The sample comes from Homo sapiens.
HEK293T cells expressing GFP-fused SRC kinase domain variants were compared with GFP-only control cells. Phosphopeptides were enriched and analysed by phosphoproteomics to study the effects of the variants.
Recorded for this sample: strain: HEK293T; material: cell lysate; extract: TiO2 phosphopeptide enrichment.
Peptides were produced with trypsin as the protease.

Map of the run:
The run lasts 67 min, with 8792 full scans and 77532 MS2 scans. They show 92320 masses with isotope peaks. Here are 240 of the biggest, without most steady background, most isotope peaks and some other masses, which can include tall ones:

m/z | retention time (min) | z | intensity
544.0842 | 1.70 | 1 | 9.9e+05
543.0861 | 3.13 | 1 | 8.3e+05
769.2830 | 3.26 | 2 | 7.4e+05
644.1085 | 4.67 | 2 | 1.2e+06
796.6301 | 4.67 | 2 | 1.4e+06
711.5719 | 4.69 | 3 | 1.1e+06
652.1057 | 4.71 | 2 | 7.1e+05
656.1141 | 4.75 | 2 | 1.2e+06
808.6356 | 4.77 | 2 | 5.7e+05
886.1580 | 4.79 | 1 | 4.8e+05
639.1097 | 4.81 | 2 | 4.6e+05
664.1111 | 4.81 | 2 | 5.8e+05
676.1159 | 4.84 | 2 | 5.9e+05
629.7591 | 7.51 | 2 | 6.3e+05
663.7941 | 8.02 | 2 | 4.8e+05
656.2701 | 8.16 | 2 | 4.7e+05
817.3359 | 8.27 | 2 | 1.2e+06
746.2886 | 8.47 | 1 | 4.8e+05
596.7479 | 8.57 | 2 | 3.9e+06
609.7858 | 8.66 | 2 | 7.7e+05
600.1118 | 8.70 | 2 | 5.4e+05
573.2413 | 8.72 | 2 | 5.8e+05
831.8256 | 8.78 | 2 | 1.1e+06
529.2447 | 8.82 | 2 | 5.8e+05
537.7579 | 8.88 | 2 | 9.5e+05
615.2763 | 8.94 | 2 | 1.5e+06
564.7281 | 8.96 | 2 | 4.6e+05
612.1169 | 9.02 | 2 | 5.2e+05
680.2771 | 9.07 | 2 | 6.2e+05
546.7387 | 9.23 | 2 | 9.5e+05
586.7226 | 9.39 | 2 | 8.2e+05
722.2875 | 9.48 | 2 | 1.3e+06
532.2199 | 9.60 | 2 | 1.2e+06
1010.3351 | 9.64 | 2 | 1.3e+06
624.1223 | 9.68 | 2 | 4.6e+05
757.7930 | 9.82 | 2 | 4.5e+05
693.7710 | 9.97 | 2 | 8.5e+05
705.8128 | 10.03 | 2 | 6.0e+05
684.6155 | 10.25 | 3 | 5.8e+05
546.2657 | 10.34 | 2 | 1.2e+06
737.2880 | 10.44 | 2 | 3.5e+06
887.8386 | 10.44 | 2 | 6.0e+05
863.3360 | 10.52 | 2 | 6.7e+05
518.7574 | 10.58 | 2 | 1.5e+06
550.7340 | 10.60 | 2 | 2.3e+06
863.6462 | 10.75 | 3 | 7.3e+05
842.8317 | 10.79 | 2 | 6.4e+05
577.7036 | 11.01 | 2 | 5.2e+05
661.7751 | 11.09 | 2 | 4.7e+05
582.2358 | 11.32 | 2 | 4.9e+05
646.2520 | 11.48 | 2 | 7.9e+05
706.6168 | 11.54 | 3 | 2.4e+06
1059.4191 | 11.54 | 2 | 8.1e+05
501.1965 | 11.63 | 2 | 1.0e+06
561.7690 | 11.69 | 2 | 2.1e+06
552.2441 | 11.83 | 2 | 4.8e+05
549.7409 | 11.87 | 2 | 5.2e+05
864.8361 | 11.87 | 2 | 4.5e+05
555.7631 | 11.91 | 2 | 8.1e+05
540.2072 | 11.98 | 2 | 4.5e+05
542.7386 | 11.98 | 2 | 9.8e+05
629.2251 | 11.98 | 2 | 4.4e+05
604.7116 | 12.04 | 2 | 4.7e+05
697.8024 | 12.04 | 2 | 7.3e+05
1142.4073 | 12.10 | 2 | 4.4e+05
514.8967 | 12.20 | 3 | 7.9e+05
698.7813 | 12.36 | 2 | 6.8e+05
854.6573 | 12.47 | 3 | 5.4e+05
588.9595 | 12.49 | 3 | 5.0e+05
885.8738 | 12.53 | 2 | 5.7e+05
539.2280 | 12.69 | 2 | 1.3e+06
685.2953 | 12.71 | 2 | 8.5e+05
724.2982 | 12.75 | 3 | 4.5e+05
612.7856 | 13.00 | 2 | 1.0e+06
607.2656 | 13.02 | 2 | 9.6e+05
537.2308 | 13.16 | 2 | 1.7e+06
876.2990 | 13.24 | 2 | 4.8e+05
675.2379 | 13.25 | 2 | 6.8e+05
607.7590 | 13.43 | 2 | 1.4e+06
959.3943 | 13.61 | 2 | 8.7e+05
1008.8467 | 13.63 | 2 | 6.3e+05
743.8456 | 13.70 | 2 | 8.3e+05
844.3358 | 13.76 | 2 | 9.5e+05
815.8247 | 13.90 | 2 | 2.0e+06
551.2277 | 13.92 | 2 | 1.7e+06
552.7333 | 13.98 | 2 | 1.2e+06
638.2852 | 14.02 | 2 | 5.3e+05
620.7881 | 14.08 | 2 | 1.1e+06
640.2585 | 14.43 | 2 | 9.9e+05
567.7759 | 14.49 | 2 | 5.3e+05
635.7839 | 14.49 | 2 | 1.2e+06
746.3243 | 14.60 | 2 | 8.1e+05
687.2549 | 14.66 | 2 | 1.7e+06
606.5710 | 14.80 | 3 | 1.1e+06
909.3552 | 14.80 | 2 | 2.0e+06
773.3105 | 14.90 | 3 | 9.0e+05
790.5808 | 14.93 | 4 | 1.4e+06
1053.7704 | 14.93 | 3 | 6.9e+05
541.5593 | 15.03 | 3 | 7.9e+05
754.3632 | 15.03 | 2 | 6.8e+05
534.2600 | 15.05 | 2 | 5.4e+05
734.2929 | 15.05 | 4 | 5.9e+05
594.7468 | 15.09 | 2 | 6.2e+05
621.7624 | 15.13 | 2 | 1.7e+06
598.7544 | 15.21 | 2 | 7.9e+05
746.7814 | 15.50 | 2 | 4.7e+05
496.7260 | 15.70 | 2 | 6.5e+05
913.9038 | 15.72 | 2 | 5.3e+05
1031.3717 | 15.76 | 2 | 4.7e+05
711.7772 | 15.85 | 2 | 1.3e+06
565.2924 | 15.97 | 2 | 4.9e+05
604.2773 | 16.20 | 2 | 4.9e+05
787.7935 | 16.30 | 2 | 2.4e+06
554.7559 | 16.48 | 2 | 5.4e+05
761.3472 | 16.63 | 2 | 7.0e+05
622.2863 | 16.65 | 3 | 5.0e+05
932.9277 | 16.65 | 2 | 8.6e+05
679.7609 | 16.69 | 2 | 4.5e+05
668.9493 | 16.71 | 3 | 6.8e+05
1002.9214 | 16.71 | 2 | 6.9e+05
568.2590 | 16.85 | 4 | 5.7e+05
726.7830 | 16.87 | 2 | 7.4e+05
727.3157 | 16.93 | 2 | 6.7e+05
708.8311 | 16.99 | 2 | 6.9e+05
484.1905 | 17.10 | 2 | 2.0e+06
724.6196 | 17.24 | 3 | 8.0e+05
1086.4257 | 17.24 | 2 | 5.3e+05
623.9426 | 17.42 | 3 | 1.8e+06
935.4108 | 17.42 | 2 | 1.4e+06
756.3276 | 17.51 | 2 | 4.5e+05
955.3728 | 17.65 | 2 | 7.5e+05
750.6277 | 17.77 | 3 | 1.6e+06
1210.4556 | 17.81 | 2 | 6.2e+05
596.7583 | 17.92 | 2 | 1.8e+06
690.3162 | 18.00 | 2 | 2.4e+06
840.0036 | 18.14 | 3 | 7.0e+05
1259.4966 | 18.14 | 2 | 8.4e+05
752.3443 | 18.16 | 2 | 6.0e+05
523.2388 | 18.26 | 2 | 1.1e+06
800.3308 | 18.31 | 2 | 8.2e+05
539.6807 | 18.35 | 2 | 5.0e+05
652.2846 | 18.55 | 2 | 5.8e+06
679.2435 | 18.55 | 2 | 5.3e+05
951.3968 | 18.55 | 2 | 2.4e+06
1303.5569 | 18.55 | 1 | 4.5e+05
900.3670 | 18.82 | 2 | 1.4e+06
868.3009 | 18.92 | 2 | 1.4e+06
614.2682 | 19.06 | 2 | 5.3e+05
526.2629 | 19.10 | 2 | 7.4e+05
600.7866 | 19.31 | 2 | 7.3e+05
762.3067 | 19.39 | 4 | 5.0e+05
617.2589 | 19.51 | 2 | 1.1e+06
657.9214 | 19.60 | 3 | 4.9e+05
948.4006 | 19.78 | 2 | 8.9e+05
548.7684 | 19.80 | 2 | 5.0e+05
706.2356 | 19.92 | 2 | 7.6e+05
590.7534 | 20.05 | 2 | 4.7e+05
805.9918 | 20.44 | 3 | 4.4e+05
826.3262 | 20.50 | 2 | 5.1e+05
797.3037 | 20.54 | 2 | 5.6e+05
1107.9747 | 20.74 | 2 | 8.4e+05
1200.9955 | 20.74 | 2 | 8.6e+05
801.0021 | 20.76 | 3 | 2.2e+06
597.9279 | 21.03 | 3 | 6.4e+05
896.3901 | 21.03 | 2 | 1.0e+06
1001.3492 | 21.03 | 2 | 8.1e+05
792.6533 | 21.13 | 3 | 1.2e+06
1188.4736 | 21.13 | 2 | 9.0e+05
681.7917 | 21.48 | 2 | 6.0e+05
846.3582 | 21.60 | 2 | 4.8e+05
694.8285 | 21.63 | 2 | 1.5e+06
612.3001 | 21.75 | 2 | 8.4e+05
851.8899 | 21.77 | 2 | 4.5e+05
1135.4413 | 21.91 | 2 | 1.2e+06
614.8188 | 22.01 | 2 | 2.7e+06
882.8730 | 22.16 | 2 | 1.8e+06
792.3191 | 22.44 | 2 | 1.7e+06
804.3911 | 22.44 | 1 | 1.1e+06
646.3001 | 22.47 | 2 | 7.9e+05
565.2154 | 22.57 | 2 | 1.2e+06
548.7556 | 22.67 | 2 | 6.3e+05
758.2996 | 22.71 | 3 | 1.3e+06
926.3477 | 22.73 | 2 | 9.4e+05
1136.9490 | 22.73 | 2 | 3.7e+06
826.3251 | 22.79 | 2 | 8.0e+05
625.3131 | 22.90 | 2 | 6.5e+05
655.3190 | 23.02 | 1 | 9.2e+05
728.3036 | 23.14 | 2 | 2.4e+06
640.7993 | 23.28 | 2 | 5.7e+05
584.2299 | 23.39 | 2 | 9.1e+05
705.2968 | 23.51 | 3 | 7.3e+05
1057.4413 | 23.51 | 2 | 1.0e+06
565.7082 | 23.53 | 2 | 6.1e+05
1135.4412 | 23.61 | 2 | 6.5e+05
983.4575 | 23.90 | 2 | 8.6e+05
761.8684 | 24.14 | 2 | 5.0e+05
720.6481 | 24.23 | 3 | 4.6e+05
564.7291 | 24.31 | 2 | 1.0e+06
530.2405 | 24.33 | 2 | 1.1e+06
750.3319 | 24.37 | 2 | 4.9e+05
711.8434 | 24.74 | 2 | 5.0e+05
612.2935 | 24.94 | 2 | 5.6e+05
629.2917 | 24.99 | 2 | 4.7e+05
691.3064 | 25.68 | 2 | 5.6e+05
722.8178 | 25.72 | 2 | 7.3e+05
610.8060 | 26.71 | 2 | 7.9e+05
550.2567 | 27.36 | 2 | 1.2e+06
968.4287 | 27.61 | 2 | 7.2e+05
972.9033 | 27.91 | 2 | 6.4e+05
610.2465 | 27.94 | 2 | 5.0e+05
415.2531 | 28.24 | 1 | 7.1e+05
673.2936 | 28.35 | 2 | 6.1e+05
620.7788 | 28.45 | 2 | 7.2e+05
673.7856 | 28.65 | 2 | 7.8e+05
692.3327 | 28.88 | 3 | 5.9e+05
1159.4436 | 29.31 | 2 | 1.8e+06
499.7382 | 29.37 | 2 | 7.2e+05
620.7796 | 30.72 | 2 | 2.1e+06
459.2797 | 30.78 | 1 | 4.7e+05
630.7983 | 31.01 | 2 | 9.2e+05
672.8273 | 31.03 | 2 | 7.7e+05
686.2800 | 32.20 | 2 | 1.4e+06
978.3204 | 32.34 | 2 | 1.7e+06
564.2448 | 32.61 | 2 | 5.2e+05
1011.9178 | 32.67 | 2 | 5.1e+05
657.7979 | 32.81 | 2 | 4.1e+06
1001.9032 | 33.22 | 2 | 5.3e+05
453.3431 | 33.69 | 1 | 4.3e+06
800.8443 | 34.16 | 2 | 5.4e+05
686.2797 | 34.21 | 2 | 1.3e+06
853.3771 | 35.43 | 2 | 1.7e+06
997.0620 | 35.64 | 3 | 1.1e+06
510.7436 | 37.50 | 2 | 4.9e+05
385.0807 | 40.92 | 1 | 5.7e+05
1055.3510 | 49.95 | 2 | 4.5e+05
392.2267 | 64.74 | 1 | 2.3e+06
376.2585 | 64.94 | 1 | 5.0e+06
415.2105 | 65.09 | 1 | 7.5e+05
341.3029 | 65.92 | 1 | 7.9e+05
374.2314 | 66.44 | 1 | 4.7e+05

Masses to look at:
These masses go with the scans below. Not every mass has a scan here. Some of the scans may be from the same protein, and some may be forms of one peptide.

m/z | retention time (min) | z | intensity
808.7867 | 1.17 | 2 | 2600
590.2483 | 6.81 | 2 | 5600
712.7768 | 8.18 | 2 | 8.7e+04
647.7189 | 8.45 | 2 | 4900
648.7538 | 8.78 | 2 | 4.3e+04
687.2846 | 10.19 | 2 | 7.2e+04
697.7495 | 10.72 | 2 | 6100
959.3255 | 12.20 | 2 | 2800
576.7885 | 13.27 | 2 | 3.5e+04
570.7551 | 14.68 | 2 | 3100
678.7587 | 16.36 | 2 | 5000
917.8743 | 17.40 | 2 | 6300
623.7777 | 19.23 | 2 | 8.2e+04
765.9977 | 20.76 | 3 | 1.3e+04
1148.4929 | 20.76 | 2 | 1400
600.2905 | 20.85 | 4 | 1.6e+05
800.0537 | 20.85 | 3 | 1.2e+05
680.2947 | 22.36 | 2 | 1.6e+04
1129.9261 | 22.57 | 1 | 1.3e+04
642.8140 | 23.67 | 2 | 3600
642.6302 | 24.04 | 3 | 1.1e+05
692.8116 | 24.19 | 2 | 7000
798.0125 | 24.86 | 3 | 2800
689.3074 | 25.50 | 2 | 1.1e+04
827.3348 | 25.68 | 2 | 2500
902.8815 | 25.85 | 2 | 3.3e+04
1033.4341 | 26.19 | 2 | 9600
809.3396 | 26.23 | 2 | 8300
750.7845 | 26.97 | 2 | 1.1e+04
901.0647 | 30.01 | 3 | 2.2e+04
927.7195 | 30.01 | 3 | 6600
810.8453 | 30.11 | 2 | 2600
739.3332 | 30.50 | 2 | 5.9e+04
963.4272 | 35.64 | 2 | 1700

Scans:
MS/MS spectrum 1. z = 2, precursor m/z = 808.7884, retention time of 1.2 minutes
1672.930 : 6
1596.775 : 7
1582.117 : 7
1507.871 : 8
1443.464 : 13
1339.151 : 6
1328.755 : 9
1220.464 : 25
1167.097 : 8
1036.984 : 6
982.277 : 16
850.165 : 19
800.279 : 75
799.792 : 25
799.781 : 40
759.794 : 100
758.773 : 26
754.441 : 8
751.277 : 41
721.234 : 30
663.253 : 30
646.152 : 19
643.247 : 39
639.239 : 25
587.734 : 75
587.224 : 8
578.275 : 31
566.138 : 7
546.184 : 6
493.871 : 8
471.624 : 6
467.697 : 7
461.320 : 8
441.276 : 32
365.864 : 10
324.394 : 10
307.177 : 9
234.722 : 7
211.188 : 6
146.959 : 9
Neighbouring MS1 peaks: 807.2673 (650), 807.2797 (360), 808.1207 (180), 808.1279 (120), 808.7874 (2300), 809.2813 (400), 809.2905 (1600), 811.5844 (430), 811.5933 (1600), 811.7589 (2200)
Peptide call: AY[Phospho]EHS[Phospho]AYGHHER
Chance of being right: 0.65
Next best: AY[Phospho]EHSAY[Phospho]GHHER (0.25)
The peaks do not settle the modification site.
Source protein: Msx2-interacting protein (SPEN, Q96T58)
Assigned peaks (top candidate): y4 578.275; y9(2+) 587.224; y10-NH3(2+) 643.247; b6-H3PO4 721.234; prec-H3PO4(2+) 759.794; prec-H2O(2+) 799.781; prec-NH3(2+) 800.279; b7 982.277

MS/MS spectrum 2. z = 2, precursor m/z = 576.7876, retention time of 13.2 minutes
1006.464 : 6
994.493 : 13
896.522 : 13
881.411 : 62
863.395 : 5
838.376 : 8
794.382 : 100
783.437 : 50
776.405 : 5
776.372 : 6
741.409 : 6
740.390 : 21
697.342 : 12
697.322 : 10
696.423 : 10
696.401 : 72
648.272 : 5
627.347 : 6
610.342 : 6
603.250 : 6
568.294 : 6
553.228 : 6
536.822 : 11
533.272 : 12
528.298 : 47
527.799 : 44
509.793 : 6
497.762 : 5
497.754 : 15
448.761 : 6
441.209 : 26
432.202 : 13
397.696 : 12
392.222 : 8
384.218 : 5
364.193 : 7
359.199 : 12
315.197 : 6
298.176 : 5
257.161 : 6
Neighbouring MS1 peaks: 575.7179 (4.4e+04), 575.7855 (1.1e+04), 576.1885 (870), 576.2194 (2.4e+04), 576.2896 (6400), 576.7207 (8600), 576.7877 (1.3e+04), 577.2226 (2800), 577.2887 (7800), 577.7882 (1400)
Peptide call: SALSPSKS[Phospho]PAK
Chance of being right: 0.85
Next best: SALSPS[Phospho]KSPAK (0.15)
The peaks do not settle the modification site.
Source protein: E3 SUMO-protein ligase RanBP2 (RANBP2, P49792) (or a close relative)
Assigned peaks (top candidate): y3-NH3 298.176; y3 315.197; b4 359.199; y4-H3PO4 384.218; y8-H3PO4(2+) 392.222; y7(2+) 397.696; y8-H2O(2+) 432.202; y8(2+) 441.209; y9-H3PO4(2+) 448.761; y9(2+) 497.754; prec-H3PO4(2+) 527.799; prec-H3PO4(2+) 13C 528.298; y10(2+) 533.272; int PSKS[Phospho]PA 648.272; y7-H3PO4 696.401; y6 697.322; b8-H3PO4 740.390; y7-H2O 776.372; y8-H3PO4 783.437; y7 794.382; b8 838.376; y8-H2O 863.395; y8 881.411; y9-H3PO4 896.522; y9 994.493; b10 1006.464

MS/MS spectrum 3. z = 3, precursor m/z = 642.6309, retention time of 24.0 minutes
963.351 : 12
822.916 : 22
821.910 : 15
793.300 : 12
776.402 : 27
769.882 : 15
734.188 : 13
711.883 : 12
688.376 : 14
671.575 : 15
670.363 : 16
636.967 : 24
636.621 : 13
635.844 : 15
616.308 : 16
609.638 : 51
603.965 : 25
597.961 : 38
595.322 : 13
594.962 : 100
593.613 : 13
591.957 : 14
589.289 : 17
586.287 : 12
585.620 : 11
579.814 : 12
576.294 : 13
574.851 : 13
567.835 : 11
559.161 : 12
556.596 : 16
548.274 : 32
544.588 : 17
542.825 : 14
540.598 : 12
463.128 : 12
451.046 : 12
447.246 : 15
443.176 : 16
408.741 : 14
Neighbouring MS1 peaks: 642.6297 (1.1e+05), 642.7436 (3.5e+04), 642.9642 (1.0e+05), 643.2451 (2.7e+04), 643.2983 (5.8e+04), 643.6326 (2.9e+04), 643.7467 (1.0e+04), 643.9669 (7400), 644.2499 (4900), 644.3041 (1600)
Peptide call: EEETSIDVAGKPNEVT[Phospho]K
Chance of being right: 0.30
Next best: EEETS[Phospho]IDVAGKPNEVTK (0.30)
The peaks do not settle the modification site.
Source protein: Monocarboxylate transporter 1 (SLC16A1, P53985), if the peptide is right
Assigned peaks (top candidate): prec-H2O(3+) 636.621; y13-H3PO4(2+) 670.363; y14(2+) 769.882

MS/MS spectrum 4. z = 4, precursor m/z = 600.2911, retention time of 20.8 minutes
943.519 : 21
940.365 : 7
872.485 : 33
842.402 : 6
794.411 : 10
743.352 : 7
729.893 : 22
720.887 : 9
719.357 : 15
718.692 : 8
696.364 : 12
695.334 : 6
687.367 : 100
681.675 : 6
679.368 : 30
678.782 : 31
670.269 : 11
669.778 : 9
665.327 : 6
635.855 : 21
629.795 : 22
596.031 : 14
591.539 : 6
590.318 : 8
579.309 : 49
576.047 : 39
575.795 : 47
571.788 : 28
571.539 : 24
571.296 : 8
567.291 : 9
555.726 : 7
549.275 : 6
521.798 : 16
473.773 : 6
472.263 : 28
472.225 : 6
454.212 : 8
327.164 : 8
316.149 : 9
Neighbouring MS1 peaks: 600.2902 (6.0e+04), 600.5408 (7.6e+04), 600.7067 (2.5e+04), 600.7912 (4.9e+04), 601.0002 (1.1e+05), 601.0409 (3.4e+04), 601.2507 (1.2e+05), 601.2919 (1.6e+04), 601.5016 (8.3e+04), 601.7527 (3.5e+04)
Peptide call: KES[Phospho]KEEETSIDVAGKPNEVTK
Chance of being right: 0.99
Next best: none close
Source protein: Monocarboxylate transporter 1 (SLC16A1, P53985)
Assigned peaks: int SID 316.149; b3-H3PO4 327.164; b8-H3PO4(2+) 472.225; y9(2+) 472.263; y10(2+) 521.798; b9-H2O(2+) 555.726; prec-H3PO4(4+) 575.795; prec-H3PO4(4+) 13C 576.047; y11(2+) 579.309; y5 590.318; prec-NH3(4+) 596.031; b11-H3PO4(2+) 629.795; y12(2+) 635.855; b11-H2O(2+) 669.778; b11-NH3(2+) 670.269; b11(2+) 678.782; y13(2+) 679.368; y6 687.367; y14-H2O(2+) 720.887; y14(2+) 729.893; b14-H3PO4(2+) 743.352; y15(2+) 794.411; y8 872.485; b7 940.365; y9 943.519

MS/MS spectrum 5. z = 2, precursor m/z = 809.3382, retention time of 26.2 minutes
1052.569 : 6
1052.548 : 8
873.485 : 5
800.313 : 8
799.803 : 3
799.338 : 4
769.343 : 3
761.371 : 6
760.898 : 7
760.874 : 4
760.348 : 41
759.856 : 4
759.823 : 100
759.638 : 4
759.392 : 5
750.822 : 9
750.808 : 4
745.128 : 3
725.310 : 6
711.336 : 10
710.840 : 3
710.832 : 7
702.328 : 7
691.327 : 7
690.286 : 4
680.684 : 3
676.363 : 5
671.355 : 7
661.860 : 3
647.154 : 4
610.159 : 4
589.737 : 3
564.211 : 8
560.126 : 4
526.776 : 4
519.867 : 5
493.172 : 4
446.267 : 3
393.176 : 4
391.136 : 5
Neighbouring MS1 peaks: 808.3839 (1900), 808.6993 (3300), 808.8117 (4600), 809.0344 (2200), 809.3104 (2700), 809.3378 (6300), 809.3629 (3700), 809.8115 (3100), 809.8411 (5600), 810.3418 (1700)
Peptide call: RLSS[Phospho]QFENSVY[Phospho]K
Chance of being right: 0.25
Next best: RLS[Phospho]SQFENSVY[Phospho]K (0.15); RLSS[Phospho]QFENS[Phospho]VYK (0.10); RLS[Phospho]SQFENS[Phospho]VYK (0.05)
The peaks do not settle the modification site.
Source protein: MORC family CW-type zinc finger protein 3 (MORC3, Q14149), if the peptide is right
Assigned peaks (top candidate): y5 690.286; prec-H3PO4(2+) 760.348; b6 799.338

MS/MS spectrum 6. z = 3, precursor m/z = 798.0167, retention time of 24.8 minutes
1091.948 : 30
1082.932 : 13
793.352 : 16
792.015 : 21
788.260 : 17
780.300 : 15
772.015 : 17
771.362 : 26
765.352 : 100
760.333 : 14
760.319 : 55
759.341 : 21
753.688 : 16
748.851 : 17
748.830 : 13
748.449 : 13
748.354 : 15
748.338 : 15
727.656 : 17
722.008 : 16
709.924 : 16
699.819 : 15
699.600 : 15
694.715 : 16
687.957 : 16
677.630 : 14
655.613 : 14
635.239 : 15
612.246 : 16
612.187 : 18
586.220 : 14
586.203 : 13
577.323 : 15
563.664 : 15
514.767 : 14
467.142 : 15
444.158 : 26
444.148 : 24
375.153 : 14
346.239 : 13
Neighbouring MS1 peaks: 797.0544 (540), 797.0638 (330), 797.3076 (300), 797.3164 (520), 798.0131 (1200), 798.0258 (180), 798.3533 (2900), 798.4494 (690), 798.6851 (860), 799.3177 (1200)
Peptide call: IPS[Phospho]TENSSQEISVEERT[Phospho]PTK
Chance of being right: 0.10
Next best: IPSTENSS[Phospho]QEISVEERT[Phospho]PTK (0.05); IPSTENS[Phospho]SQEISVEERT[Phospho]PTK (0.05); IPST[Phospho]ENSSQEISVEERT[Phospho]PTK (0.05)
The peaks do not settle the modification site.
Source protein: Msx2-interacting protein (SPEN, Q96T58), if the peptide is right
Assigned peaks (top candidate): y9-H3PO4(2+) 514.767; y12(2+) 748.851; y19(3+) 760.319; prec-H3PO4(3+) 765.352; prec-H2O(3+) 792.015; y6-H2O 793.352; y18-NH3(2+) 1082.932

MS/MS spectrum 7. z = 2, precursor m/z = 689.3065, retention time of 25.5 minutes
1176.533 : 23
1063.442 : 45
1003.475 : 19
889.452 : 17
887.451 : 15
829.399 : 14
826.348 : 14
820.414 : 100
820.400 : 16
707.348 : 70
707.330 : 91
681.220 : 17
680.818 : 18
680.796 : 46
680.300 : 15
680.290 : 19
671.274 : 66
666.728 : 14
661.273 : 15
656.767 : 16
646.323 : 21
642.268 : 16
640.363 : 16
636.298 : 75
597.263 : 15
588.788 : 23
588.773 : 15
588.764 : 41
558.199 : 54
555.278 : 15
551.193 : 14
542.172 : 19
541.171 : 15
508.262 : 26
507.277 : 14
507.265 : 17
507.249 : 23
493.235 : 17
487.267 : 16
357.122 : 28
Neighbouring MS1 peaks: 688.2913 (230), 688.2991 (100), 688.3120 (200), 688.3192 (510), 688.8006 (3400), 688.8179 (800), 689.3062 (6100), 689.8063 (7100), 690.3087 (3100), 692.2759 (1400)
Peptide call: SNLY[Phospho]IAESTSGR
Chance of being right: 0.99
Next best: none close
Source protein: Large ribosomal subunit protein uL22m (MRPL22, Q9NWU5)
Assigned peaks: int LY[Phospho] 357.122; y5 507.249; b4-NH3 541.171; b4 558.199; y10(2+) 588.764; y6 636.298; b5 671.274; prec-H2O(2+) 680.300; prec-NH3(2+) 680.796; y7 707.330; y8 820.414; y9 1063.442; y10 1176.533

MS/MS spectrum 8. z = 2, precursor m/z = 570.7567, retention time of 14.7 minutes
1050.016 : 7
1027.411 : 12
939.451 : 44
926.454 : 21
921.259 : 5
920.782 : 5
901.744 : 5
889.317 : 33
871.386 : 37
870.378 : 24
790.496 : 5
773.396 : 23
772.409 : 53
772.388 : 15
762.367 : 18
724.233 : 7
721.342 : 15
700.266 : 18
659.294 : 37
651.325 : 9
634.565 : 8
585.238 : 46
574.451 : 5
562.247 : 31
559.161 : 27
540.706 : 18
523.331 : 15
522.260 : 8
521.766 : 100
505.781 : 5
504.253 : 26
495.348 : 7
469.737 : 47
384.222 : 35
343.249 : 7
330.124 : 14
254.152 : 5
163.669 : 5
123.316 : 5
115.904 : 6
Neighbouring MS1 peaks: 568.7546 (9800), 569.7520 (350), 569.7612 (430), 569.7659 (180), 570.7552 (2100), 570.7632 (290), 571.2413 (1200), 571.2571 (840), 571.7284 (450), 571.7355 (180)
Peptide call: NGVLGDS[Phospho]RDK
Chance of being right: 0.90
Next best: none close
Source protein: Sodium-dependent multivitamin transporter (SLC5A6, Q9Y289)
Assigned peaks: b4 384.222; prec-H3PO4(2+) 521.766; prec-NH3(2+) 562.247; y4 585.238; y5 700.266; y7-H3PO4 772.388; y7 870.378

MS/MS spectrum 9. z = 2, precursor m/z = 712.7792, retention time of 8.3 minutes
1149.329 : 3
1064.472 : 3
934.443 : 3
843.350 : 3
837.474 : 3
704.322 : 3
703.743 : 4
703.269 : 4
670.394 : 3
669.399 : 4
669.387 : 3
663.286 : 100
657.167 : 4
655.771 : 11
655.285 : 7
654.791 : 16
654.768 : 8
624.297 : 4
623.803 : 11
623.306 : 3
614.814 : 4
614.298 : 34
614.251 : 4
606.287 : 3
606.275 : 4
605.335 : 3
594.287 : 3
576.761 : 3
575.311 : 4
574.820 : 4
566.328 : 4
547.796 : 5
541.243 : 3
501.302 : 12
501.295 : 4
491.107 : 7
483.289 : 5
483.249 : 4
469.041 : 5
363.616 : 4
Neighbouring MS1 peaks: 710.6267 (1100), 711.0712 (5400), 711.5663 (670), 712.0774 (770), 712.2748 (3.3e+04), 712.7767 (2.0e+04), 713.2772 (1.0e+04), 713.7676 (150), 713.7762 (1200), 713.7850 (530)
Peptide call: not identified

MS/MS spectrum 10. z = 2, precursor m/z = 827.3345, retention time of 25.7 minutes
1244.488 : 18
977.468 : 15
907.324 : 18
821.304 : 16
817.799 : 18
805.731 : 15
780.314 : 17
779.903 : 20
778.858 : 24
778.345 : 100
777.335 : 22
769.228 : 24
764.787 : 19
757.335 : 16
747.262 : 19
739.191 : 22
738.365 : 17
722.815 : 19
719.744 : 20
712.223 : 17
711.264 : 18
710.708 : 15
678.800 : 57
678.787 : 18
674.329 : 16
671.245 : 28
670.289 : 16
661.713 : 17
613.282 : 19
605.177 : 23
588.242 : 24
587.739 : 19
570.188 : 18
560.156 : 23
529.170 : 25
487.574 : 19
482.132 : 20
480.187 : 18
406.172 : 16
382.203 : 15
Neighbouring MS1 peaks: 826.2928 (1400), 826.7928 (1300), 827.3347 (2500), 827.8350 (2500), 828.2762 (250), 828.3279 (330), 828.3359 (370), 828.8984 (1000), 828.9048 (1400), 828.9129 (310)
Peptide call: AQLS[Phospho]PGIY[Phospho]DDTSAR
Chance of being right: 0.50
Next best: AQLS[Phospho]PGIYDDTS[Phospho]AR (0.25); AQLS[Phospho]PGIYDDT[Phospho]SAR (0.15)
The peaks do not settle the modification site.
Source protein: Nuclear receptor corepressor 1 (NCOR1, O75376)
Assigned peaks (top candidate): b4-H3PO4 382.203; b4 480.187; int GIY[Phospho]D 529.170; y10(2+) 587.739; y10(2+) 13C 588.242; y11(2+) 671.245; y12-H3PO4(2+) 678.800; prec-H3PO4(2+) 778.345; y7 907.324

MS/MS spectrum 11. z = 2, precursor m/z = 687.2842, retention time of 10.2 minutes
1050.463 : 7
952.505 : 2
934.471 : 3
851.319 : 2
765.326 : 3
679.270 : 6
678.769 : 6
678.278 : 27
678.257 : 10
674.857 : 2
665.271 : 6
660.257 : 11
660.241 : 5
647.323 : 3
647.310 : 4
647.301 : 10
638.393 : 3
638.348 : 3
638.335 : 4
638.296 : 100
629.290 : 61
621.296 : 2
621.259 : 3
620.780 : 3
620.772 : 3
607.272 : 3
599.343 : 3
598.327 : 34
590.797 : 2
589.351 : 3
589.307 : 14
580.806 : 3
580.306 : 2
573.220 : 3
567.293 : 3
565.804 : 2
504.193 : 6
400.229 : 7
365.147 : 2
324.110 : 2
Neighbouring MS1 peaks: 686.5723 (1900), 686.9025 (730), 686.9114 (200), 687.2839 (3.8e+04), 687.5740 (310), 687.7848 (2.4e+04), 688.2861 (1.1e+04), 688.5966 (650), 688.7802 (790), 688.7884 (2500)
Peptide call: RS[Phospho]PTSS[Phospho]PTPQR
Chance of being right: 0.85
Next best: none close
Source protein: Dynamin-1 (DNM1, Q05193)
Assigned peaks: b2 324.110; y3 400.229; b4-H2O 504.193; y5 598.327; prec-H3PO4(2+) 638.296; b6-H3PO4 678.257; prec-H2O(2+) 678.278; prec-NH3(2+) 678.769; prec-NH3(2+) 13C 679.270; y6 765.326; y9 1050.463

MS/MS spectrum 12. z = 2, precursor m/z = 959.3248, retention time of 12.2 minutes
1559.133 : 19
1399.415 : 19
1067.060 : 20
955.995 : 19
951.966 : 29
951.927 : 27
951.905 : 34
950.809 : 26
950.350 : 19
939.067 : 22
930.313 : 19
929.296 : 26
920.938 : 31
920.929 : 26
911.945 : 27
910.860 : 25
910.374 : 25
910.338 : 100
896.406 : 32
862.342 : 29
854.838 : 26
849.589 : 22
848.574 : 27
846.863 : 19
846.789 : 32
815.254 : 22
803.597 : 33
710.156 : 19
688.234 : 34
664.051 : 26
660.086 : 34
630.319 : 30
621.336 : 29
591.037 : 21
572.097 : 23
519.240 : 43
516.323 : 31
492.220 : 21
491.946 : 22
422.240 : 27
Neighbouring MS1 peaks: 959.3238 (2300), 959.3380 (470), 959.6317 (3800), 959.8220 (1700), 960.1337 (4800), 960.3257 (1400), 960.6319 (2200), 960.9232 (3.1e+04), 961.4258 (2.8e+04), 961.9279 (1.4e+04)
Peptide call: KSDAS[Phospho]DMNSDTS[Phospho]PSC[Carbamidomethyl]R
Chance of being right: 0.25
Next best: KS[Phospho]DASDMNSDTS[Phospho]PSC[Carbamidomethyl]R (0.15); KSDASDMNS[Phospho]DTS[Phospho]PSC[Carbamidomethyl]R (0.10)
The peaks do not settle the modification site.
Source protein: Proline and serine-rich protein 2 (PROSER2, Q86WR7), if the peptide is right
Assigned peaks (top candidate): y4 519.240; b7 815.254; prec-H3PO4(2+) 910.338; b8 929.296; prec-NH3(2+) 950.809; b12 1399.415

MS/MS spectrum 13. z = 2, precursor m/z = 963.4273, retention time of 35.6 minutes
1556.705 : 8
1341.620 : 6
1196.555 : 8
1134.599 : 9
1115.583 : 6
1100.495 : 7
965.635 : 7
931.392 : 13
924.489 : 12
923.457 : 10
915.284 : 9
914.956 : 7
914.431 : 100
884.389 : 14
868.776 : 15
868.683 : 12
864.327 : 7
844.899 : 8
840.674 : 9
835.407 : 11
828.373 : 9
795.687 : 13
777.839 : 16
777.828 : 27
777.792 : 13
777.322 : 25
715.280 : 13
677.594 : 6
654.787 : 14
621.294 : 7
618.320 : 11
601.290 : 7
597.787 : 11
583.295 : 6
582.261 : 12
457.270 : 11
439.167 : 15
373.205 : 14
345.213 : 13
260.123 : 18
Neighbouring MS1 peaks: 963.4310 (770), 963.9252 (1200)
Peptide call: SATLPY[Phospho]IKQEEFS[Phospho]PR
Chance of being right: 0.99
Next best: none close
Source protein: Nuclear receptor corepressor 1 (NCOR1, O75376)
Assigned peaks: b3 260.123; a4 345.213; b4 373.205; y3 439.167; y5 715.280; y11(2+) 777.322; y11(2+) 13C 777.828; y13-H3PO4(2+) 835.407; y13(2+) 884.389; prec-H3PO4(2+) 914.431; y9-H3PO4 1115.583; b13-H3PO4 1556.705

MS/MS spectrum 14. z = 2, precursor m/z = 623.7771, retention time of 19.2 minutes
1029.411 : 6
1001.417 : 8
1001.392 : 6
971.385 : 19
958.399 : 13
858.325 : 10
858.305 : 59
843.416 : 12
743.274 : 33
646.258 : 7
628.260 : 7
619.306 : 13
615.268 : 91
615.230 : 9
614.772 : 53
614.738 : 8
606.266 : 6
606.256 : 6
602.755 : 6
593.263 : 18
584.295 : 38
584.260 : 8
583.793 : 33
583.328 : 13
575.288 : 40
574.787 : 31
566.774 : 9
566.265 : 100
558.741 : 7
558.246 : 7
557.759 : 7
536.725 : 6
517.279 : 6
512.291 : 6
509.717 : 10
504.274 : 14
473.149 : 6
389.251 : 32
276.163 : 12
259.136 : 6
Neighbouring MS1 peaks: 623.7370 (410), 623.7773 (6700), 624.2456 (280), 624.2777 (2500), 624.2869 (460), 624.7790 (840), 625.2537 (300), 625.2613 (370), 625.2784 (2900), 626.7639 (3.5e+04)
Peptide call: DIY[Phospho]RDDITR
Chance of being right: 0.99
Next best: none close
Source protein: Msx2-interacting protein (SPEN, Q96T58)
Assigned peaks: y2-NH3 259.136; y2 276.163; y3 389.251; y4 504.274; y7(2+) 509.717; b8(2+) 536.725; y8-NH3(2+) 557.759; y8(2+) 566.265; prec-H3PO4(2+) 574.787; prec-H3PO4(2+) 13C 575.288; prec-H2O(2+) 614.772; prec-NH3(2+) 615.268; y5 619.306; b4 628.260; b5 743.274; b6 858.305; b7 971.385; y7-NH3 1001.417

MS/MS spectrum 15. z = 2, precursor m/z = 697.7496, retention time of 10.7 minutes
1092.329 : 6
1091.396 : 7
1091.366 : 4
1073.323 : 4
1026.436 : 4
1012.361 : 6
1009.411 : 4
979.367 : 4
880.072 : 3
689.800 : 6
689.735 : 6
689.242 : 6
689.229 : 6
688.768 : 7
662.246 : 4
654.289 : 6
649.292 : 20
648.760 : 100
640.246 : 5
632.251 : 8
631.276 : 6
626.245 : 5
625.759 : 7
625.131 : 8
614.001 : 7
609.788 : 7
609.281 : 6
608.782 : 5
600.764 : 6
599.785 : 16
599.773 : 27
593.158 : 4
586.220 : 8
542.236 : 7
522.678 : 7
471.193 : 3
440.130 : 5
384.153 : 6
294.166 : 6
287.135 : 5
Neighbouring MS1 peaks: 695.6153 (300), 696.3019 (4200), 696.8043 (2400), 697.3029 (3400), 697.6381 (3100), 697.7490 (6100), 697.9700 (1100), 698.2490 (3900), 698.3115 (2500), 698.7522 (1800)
Peptide call: HRS[Phospho]NSFS[Phospho]DER
Chance of being right: 0.30
Next best: HRSNS[Phospho]FS[Phospho]DER (0.15); HRS[Phospho]NS[Phospho]FSDER (0.10)
The peaks do not settle the modification site.
Source protein: Neuroblast differentiation-associated protein AHNAK (AHNAK, Q09666), if the peptide is right
Assigned peaks (top candidate): y2-NH3 287.135; b2 294.166; prec-H3PO4(2+) 648.760; b5 662.246; prec-NH3(2+) 689.229; prec-NH3(2+) 13C 689.735; b8-H2O 1073.323

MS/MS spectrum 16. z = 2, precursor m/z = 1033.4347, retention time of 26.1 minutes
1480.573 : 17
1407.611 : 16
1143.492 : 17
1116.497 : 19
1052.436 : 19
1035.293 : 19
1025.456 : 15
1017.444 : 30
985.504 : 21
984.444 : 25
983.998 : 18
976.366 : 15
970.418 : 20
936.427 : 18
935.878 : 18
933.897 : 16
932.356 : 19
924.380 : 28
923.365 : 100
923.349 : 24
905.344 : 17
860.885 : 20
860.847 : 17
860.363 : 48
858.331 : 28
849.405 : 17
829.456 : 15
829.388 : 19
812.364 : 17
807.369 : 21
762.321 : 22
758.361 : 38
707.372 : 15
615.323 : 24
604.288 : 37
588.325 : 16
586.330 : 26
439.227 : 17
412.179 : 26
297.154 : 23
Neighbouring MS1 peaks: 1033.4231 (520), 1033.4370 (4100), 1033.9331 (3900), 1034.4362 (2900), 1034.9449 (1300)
Peptide call: AGAFPAAGDAGEGAPGGGSS[Phospho]PER
Chance of being right: 0.65
Next best: AGAFPAAGDAGEGAPGGGS[Phospho]SPER (0.20)
The peaks do not settle the modification site.
Source protein: Proline and serine-rich protein 2 (PROSER2, Q86WR7)
Assigned peaks (top candidate): b9 758.361; b10 829.388; y19(2+) 860.363; y9-H2O 905.344; y9 923.365; y20(2+) 933.897; prec-H3PO4(2+) 984.444; b14 1143.492; y16 1480.573

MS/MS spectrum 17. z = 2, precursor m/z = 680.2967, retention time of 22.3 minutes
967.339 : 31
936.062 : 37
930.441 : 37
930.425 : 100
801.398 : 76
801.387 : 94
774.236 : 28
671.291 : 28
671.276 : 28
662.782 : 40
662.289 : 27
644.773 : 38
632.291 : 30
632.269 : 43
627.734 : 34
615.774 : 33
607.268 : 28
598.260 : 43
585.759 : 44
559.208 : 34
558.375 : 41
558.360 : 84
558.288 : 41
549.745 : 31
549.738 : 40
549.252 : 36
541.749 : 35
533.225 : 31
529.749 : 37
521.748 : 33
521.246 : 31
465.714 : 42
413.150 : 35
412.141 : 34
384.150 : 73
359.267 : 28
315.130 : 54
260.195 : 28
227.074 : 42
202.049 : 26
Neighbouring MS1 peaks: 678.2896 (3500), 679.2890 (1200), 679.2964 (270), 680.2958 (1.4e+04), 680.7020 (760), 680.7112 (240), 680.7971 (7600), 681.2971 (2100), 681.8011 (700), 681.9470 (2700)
Peptide call: EDGQEY[Phospho]AQVIK
Chance of being right: 0.99
Next best: none close
Source protein: Eukaryotic translation initiation factor 1A, X-chromosomal (EIF1AX, P47813) (or a close relative)
Assigned peaks: y2 260.195; int GQE 315.130; y3 359.267; b4-H2O 412.141; y7(2+) 465.714; y8-NH3(2+) 521.246; y8-NH3(2+) 13C 521.748; y8(2+) 529.749; y9-H2O(2+) 549.252; y9-NH3(2+) 549.745; y5 558.360; b5 559.208; y10-NH3(2+) 607.268; y10(2+) 615.774; prec-H2O(2+) 671.291; y6 801.387; y7 930.441

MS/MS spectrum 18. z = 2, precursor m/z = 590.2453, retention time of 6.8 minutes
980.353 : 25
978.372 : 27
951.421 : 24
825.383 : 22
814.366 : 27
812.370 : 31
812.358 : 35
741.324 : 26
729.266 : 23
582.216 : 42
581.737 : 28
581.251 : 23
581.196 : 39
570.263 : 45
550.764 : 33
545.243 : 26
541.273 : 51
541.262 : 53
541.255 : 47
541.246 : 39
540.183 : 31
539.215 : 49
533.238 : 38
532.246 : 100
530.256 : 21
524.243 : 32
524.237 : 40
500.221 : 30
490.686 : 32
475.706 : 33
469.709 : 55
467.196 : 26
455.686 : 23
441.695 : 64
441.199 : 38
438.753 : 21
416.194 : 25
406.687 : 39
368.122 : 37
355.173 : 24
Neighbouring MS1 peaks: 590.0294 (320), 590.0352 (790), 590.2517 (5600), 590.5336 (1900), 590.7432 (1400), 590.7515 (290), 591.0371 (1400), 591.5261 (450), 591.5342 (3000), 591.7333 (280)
Peptide call: LSS[Phospho]ANGHEER
Chance of being right: 0.85
Next best: none close
Source protein: RNA-binding protein 39 (RBM39, Q14498)
Assigned peaks: b3 368.122; y7(2+) 406.687; y8-H3PO4(2+) 441.199; prec-H3PO4(2+) 541.255; y4 570.263; prec-NH3(2+) 581.737; b7-H2O 729.266; y6 741.324; y7 812.370

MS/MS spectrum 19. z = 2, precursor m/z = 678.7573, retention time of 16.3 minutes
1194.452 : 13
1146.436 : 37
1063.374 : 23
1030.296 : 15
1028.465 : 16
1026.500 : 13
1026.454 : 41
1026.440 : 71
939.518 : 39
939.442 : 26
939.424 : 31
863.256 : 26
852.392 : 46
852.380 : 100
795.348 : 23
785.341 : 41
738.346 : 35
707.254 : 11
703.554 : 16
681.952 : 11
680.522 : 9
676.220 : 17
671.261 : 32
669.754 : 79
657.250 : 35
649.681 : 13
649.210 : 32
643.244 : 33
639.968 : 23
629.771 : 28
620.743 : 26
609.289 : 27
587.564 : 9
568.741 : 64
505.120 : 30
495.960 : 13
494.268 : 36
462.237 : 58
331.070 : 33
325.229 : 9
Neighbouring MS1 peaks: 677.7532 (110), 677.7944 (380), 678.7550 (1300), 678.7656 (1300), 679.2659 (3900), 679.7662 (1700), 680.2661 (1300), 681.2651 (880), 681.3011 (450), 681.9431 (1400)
Peptide call: SY[Phospho]SSGGEDGYVR
Chance of being right: 0.90
Next best: S[Phospho]YSSGGEDGYVR (0.05)
The peaks do not settle the modification site.
Source protein: Eukaryotic translation initiation factor 3 subunit I (EIF3I, Q13347)
Assigned peaks (top candidate): b2 331.070; y4 494.268; y5 609.289; prec-H3PO4(2+) 629.771; prec-H2O(2+) 669.754; y6 738.346; y7 795.348; y8 852.380; b8 863.256; y9 939.424; y10 1026.454

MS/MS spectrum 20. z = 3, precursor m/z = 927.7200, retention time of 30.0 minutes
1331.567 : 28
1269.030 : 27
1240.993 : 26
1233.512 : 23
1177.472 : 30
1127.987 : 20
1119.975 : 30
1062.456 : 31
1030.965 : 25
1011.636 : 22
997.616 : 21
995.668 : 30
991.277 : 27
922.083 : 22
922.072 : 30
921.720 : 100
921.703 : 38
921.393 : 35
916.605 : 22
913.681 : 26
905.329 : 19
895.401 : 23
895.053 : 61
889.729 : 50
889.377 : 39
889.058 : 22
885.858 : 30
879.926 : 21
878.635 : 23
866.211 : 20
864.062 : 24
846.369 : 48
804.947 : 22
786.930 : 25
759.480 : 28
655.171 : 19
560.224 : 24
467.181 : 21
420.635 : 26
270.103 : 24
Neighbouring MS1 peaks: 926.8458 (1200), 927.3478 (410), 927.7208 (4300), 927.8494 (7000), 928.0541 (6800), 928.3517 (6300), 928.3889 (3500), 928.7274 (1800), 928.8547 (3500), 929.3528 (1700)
Peptide call: no reliable match

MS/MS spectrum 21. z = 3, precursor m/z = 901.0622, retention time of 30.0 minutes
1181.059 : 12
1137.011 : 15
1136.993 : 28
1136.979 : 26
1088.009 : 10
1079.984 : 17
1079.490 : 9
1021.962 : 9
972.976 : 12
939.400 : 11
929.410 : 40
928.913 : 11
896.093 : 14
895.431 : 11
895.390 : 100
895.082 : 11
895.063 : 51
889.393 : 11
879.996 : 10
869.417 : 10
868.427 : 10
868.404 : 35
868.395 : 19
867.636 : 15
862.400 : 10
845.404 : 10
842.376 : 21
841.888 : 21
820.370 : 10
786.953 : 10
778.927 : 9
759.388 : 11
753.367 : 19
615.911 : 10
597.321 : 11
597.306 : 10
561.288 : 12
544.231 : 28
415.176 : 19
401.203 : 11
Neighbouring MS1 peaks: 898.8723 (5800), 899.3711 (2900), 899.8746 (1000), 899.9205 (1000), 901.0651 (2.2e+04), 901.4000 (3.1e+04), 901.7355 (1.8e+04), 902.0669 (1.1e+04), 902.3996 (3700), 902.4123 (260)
Peptide call: EDALDDSVSSSSVHAS[Phospho]PLASS[Phospho]PVRK
Chance of being right: 0.30
Next best: EDALDDSVSSSS[Phospho]VHASPLASS[Phospho]PVRK (0.25); EDALDDSVSSS[Phospho]SVHASPLASS[Phospho]PVRK (0.10); EDALDDSVSSSSVHAS[Phospho]PLAS[Phospho]SPVRK (0.05)
The peaks do not settle the modification site.
Source protein: E3 SUMO-protein ligase RanBP2 (RANBP2, P49792) (or a close relative), if the peptide is right
Assigned peaks (top candidate): b5 544.231; y6 753.367; y15(2+) 841.888; prec-H3PO4(3+) 868.404; prec-H2O(3+) 895.063; prec-NH3(3+) 895.390; y17(2+) 928.913; b18(2+) 939.400; y19-H3PO4(2+) 972.976; y19(2+) 1021.962; y20(2+) 1079.490; y20(2+) 13C 1079.984; y21-H3PO4(2+) 1088.009; y21(2+) 1136.993

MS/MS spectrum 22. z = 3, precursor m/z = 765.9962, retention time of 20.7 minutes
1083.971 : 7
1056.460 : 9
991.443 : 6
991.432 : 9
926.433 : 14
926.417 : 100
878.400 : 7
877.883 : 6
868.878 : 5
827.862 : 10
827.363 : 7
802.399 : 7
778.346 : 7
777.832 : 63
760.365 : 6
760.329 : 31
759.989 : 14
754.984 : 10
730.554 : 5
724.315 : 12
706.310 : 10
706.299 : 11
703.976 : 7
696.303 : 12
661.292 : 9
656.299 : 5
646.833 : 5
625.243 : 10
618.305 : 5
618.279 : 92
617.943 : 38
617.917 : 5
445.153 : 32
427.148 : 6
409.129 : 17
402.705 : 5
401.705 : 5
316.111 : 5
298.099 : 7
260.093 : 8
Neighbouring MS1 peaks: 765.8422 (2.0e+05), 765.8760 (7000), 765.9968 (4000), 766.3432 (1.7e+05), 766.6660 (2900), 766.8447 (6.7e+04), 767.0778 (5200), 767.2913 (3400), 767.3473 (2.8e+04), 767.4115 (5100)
Peptide call: EGEEPTVYSDEEEPKDESAR
Chance of being right: 0.90
Next best: none close
Source protein: Membrane-associated progesterone receptor component 1 (PGRMC1, O00264)
Assigned peaks: b3-H2O 298.099; b3 316.111; y7(2+) 401.705; b4-H2O 427.148; b4 445.153; b6-H2O 625.243; y12(2+) 696.303; y18(3+) 703.976; b7-H2O 724.315; prec-H2O(3+) 759.989; prec-NH3(3+) 760.329; y13(2+) 777.832; y7 802.399; y14(2+) 827.363; y14(2+) 13C 827.862; y15-H2O(2+) 868.878; y15(2+) 877.883; y16(2+) 926.417; y19(2+) 1083.971

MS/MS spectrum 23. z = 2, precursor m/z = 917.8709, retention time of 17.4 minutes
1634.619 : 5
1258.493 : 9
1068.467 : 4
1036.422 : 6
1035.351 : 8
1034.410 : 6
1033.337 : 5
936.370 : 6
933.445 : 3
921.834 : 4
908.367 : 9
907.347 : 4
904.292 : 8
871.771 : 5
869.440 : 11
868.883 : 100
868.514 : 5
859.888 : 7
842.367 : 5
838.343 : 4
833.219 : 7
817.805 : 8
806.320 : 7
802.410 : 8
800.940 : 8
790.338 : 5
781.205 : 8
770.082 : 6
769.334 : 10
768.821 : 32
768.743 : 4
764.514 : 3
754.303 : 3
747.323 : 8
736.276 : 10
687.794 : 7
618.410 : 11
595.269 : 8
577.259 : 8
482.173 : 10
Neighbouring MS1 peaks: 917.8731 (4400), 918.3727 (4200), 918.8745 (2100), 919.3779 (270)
Peptide call: TVYS[Phospho]DEEEPKDESAR
Chance of being right: 0.40
Next best: none close
Source protein: Membrane-associated progesterone receptor component 1 (PGRMC1, O00264), if the peptide is right
Assigned peaks: y5 577.259; y10(2+) 595.269; y12(2+) 736.276; y13-H3PO4(2+) 768.821; y7 802.410; b7-H3PO4 806.320; y13(2+) 817.805; prec-H3PO4(2+) 868.883; b7 904.292; b8 1033.337; b10 1258.493; y13 1634.619

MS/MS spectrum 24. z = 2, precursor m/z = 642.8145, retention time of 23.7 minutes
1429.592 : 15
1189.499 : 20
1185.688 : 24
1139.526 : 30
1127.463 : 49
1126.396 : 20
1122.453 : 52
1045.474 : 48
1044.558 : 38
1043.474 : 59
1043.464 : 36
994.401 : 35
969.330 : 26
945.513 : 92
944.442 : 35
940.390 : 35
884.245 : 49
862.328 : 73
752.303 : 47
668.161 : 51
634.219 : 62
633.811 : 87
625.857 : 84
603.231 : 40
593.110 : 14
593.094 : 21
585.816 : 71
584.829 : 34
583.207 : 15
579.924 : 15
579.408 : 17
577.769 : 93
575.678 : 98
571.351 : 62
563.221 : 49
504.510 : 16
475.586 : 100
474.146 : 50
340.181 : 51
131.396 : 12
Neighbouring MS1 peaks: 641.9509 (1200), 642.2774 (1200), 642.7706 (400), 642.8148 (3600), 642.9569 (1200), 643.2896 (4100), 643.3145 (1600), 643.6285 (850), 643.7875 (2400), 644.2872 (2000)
Peptide call: LQT[Phospho]YQPEVVK
Chance of being right: 0.85
Next best: LQTY[Phospho]QPEVVK (0.05)
The peaks do not settle the modification site.
Source protein: Nuclear receptor corepressor 1 (NCOR1, O75376)
Assigned peaks (top candidate): y5 571.351; y9-NH3(2+) 577.769; prec-H2O(2+) 633.811; b7 940.390; y8-H3PO4 945.513; y8 1043.474

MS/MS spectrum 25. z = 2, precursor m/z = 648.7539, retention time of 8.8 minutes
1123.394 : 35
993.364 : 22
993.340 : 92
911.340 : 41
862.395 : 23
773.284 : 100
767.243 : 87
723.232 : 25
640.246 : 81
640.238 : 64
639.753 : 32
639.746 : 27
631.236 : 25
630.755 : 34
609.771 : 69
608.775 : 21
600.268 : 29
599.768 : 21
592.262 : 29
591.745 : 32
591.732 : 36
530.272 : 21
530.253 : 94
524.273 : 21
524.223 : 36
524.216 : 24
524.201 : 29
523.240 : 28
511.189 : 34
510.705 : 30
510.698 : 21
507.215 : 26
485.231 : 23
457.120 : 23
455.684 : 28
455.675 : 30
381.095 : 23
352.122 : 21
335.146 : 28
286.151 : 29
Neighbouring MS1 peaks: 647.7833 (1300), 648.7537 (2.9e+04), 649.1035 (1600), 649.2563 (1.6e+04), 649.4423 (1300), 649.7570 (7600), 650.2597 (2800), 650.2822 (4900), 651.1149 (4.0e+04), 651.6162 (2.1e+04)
Peptide call: GGGSQHY[Phospho]PEER
Chance of being right: 0.99
Next best: none close
Source protein: SAFB-like transcription modulator (SLTM, Q9NWH9)
Assigned peaks: y2-H2O 286.151; int HY[Phospho] 381.095; y6(2+) 455.675; y7-H2O(2+) 510.698; y7-NH3(2+) 511.189; b6 524.223; y4 530.253; y9(2+) 591.732; prec-H3PO4(2+) 599.768; prec-H3PO4(2+) 13C 600.268; prec-H2O(2+) 639.746; prec-NH3(2+) 640.238; b7 767.243; y5 773.284; b9 993.340

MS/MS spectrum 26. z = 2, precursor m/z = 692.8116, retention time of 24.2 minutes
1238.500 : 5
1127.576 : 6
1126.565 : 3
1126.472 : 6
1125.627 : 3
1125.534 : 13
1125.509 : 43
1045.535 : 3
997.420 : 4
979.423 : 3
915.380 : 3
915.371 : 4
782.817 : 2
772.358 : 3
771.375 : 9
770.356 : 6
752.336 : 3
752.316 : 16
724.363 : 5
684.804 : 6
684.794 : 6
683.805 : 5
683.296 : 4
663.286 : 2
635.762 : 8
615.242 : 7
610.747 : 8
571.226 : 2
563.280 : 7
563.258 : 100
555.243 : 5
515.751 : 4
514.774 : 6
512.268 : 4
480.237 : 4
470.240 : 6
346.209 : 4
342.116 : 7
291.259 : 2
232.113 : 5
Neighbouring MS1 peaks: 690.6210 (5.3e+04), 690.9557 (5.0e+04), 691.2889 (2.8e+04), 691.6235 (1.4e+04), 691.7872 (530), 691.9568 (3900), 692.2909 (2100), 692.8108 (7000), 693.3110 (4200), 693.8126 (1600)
Peptide call: C[Carbamidomethyl]VPLYHPY[Phospho]QK
Chance of being right: 0.99
Next best: none close
Source protein: General transcription factor 3C polypeptide 4 (GTF3C4, Q9UKN8)
Assigned peaks: a2 232.113; b4 470.240; y8(2+) 563.258; b9-H2O(2+) 610.747; y4 615.242; prec-H2O(2+) 683.805; y5 752.316; b6 770.356; y6 915.380; y8 1125.509; b9 1238.500

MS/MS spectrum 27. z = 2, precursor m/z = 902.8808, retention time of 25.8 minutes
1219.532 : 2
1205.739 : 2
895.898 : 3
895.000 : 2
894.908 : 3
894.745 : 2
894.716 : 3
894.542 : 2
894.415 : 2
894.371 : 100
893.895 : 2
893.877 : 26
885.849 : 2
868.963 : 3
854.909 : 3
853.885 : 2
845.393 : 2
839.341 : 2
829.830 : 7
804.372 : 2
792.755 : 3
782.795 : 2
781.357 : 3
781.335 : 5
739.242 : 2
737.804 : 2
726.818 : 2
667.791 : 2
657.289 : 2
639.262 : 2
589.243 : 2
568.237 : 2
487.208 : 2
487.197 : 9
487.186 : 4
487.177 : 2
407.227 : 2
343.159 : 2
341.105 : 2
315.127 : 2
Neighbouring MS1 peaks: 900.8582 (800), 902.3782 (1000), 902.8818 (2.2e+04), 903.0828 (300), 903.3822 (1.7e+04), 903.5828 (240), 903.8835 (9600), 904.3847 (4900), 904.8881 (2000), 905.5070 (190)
Peptide call: QDNLDAFNERDPY[Phospho]K
Chance of being right: 0.90
Next best: none close
Source protein: Striatin-interacting protein 1 (STRIP1, Q5VSL9)
Assigned peaks: b3-NH3 341.105; y3 487.197; b5-H2O 568.237; b6-H2O 639.262; b6 657.289; y12(2+) 781.335; b13(2+) 829.830; prec-H3PO4(2+) 853.885; prec-H2O(2+) 893.877; prec-NH3(2+) 894.371; y9 1219.532

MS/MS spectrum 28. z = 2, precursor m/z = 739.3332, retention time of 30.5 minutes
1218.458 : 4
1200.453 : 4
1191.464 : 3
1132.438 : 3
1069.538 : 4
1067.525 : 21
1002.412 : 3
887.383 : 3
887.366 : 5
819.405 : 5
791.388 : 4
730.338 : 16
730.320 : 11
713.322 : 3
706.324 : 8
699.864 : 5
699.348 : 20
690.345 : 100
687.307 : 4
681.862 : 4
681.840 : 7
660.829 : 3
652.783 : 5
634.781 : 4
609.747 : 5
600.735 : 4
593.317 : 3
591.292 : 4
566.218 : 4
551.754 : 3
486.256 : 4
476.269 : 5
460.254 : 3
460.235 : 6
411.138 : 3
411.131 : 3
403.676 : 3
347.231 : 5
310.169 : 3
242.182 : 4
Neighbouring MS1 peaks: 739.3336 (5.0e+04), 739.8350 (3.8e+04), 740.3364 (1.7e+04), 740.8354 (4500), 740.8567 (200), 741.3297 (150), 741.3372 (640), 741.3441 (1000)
Peptide call: S[Phospho]RSFTLDDESLK
Chance of being right: 0.50
Next best: SRS[Phospho]FTLDDESLK (0.45)
The peaks do not settle the modification site.
Source protein: Proline and serine-rich protein 2 (PROSER2, Q86WR7)
Assigned peaks (top candidate): y3 347.231; b3 411.138; b4-H3PO4 460.235; y4 476.269; b9(2+) 566.218; y5 591.292; b10-H2O(2+) 600.735; b10(2+) 609.747; prec-H3PO4(2+) 690.345; y6 706.324; prec-H2O(2+) 730.320; y7 819.405; b7 887.366; b8 1002.412; y9 1067.525; b10-H2O 1200.453; b10 1218.458

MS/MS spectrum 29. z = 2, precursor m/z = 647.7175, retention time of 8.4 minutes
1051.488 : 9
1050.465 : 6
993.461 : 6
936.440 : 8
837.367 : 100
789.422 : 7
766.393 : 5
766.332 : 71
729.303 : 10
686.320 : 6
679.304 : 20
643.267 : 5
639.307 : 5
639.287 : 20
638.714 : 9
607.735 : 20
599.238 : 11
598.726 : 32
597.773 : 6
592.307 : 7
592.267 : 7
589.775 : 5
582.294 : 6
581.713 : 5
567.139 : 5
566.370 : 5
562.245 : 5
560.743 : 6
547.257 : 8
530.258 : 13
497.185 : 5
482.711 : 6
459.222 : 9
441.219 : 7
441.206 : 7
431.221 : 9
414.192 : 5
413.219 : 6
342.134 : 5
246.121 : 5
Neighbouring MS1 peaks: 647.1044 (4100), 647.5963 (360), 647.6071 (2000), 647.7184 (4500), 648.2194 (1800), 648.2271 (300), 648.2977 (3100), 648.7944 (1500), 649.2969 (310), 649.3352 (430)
Peptide call: no confident match

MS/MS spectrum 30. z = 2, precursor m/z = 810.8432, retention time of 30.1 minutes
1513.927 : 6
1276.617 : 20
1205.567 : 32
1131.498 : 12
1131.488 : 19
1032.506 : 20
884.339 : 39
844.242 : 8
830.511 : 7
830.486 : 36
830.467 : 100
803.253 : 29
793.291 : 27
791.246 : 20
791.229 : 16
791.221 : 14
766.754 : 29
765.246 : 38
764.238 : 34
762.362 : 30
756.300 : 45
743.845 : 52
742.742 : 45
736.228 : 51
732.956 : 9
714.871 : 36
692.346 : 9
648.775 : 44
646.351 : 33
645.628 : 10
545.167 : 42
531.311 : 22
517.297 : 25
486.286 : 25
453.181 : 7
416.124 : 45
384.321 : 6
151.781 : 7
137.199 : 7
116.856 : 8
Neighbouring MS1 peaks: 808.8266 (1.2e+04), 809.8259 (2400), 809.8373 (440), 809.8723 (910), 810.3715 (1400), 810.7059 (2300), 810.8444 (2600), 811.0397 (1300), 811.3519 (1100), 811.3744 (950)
Peptide call: TY[Phospho]AEMDPTTAALEK
Chance of being right: 0.90
Next best: none close
Source protein: Histone acetyltransferase KAT8 (KAT8, Q9H7Z6)
Assigned peaks: b3 416.124; y5 531.311; b4 545.167; b6 791.229; y8 830.467; y11 1205.567; y12 1276.617

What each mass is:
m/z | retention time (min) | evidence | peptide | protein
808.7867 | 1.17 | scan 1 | AY[Phospho]EHS[Phospho]AYGHHER (site uncertain) | SPEN
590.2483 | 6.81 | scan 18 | LSS[Phospho]ANGHEER | RBM39
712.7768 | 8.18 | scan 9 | not assigned | -
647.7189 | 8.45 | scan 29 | not assigned | -
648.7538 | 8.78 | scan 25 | GGGSQHY[Phospho]PEER | SLTM
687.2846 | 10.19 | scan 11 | RS[Phospho]PTSS[Phospho]PTPQR | DNM1
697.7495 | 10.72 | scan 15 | HRS[Phospho]NSFS[Phospho]DER (only a guess) | AHNAK, if the peptide is right
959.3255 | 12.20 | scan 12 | KSDAS[Phospho]DMNSDTS[Phospho]PSC[Carbamidomethyl]R (only a guess) | PROSER2, if the peptide is right
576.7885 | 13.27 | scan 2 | SALSPSKS[Phospho]PAK (site uncertain) | RANBP2 (or a close relative)
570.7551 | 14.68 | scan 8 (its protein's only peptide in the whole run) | NGVLGDS[Phospho]RDK | SLC5A6 (rests on one peptide)
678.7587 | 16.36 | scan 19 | SY[Phospho]SSGGEDGYVR (site uncertain) | EIF3I
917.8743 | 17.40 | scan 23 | TVYS[Phospho]DEEEPKDESAR (only a guess) | PGRMC1, if the peptide is right
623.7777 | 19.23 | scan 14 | DIY[Phospho]RDDITR | SPEN
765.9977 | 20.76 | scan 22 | EGEEPTVYSDEEEPKDESAR | PGRMC1
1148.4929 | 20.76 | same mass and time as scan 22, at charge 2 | EGEEPTVYSDEEEPKDESAR | PGRMC1
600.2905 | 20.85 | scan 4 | KES[Phospho]KEEETSIDVAGKPNEVTK | SLC16A1
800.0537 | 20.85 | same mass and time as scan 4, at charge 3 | KES[Phospho]KEEETSIDVAGKPNEVTK | SLC16A1
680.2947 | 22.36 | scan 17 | EDGQEY[Phospho]AQVIK | EIF1AX (or a close relative)
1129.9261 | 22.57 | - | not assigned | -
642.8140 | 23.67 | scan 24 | LQT[Phospho]YQPEVVK (site uncertain) | NCOR1
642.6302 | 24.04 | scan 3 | EEETSIDVAGKPNEVT[Phospho]K (only a guess) | SLC16A1, if the peptide is right
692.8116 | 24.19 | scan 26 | C[Carbamidomethyl]VPLYHPY[Phospho]QK | GTF3C4
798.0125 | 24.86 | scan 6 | IPS[Phospho]TENSSQEISVEERT[Phospho]PTK (only a guess) | SPEN, if the peptide is right
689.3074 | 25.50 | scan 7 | SNLY[Phospho]IAESTSGR | MRPL22
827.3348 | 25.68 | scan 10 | AQLS[Phospho]PGIY[Phospho]DDTSAR (site uncertain) | NCOR1
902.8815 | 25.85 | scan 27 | QDNLDAFNERDPY[Phospho]K | STRIP1
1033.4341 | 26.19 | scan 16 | AGAFPAAGDAGEGAPGGGSS[Phospho]PER (site uncertain) | PROSER2
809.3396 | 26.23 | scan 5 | RLSS[Phospho]QFENSVY[Phospho]K (only a guess) | MORC3, if the peptide is right
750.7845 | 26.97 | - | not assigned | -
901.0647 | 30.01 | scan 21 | EDALDDSVSSSSVHAS[Phospho]PLASS[Phospho]PVRK (only a guess) | RANBP2 (or a close relative), if the peptide is right
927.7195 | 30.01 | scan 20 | not assigned | -
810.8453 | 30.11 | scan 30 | TY[Phospho]AEMDPTTAALEK | KAT8
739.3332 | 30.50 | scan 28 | S[Phospho]RSFTLDDESLK (site uncertain) | PROSER2
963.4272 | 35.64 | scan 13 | SATLPY[Phospho]IKQEEFS[Phospho]PR | NCOR1

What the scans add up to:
- Scans 1 and 14: 2 peptides of Msx2-interacting protein (SPEN, Q96T58). These scans cover residues 143-154 and 218-226 of its 3664 residues. Scan 6 may belong here too.
- Scans 10, 13 and 24: 3 peptides of Nuclear receptor corepressor 1 (NCOR1, O75376). These scans cover residues 1099-1113, 1469-1482 and 1989-1998 of its 2440 residues.
- Scans 16 and 28: 2 peptides of Proline and serine-rich protein 2 (PROSER2, Q86WR7). These scans cover residues 41-52 and 293-315 of its 435 residues. Scan 12 may belong here too.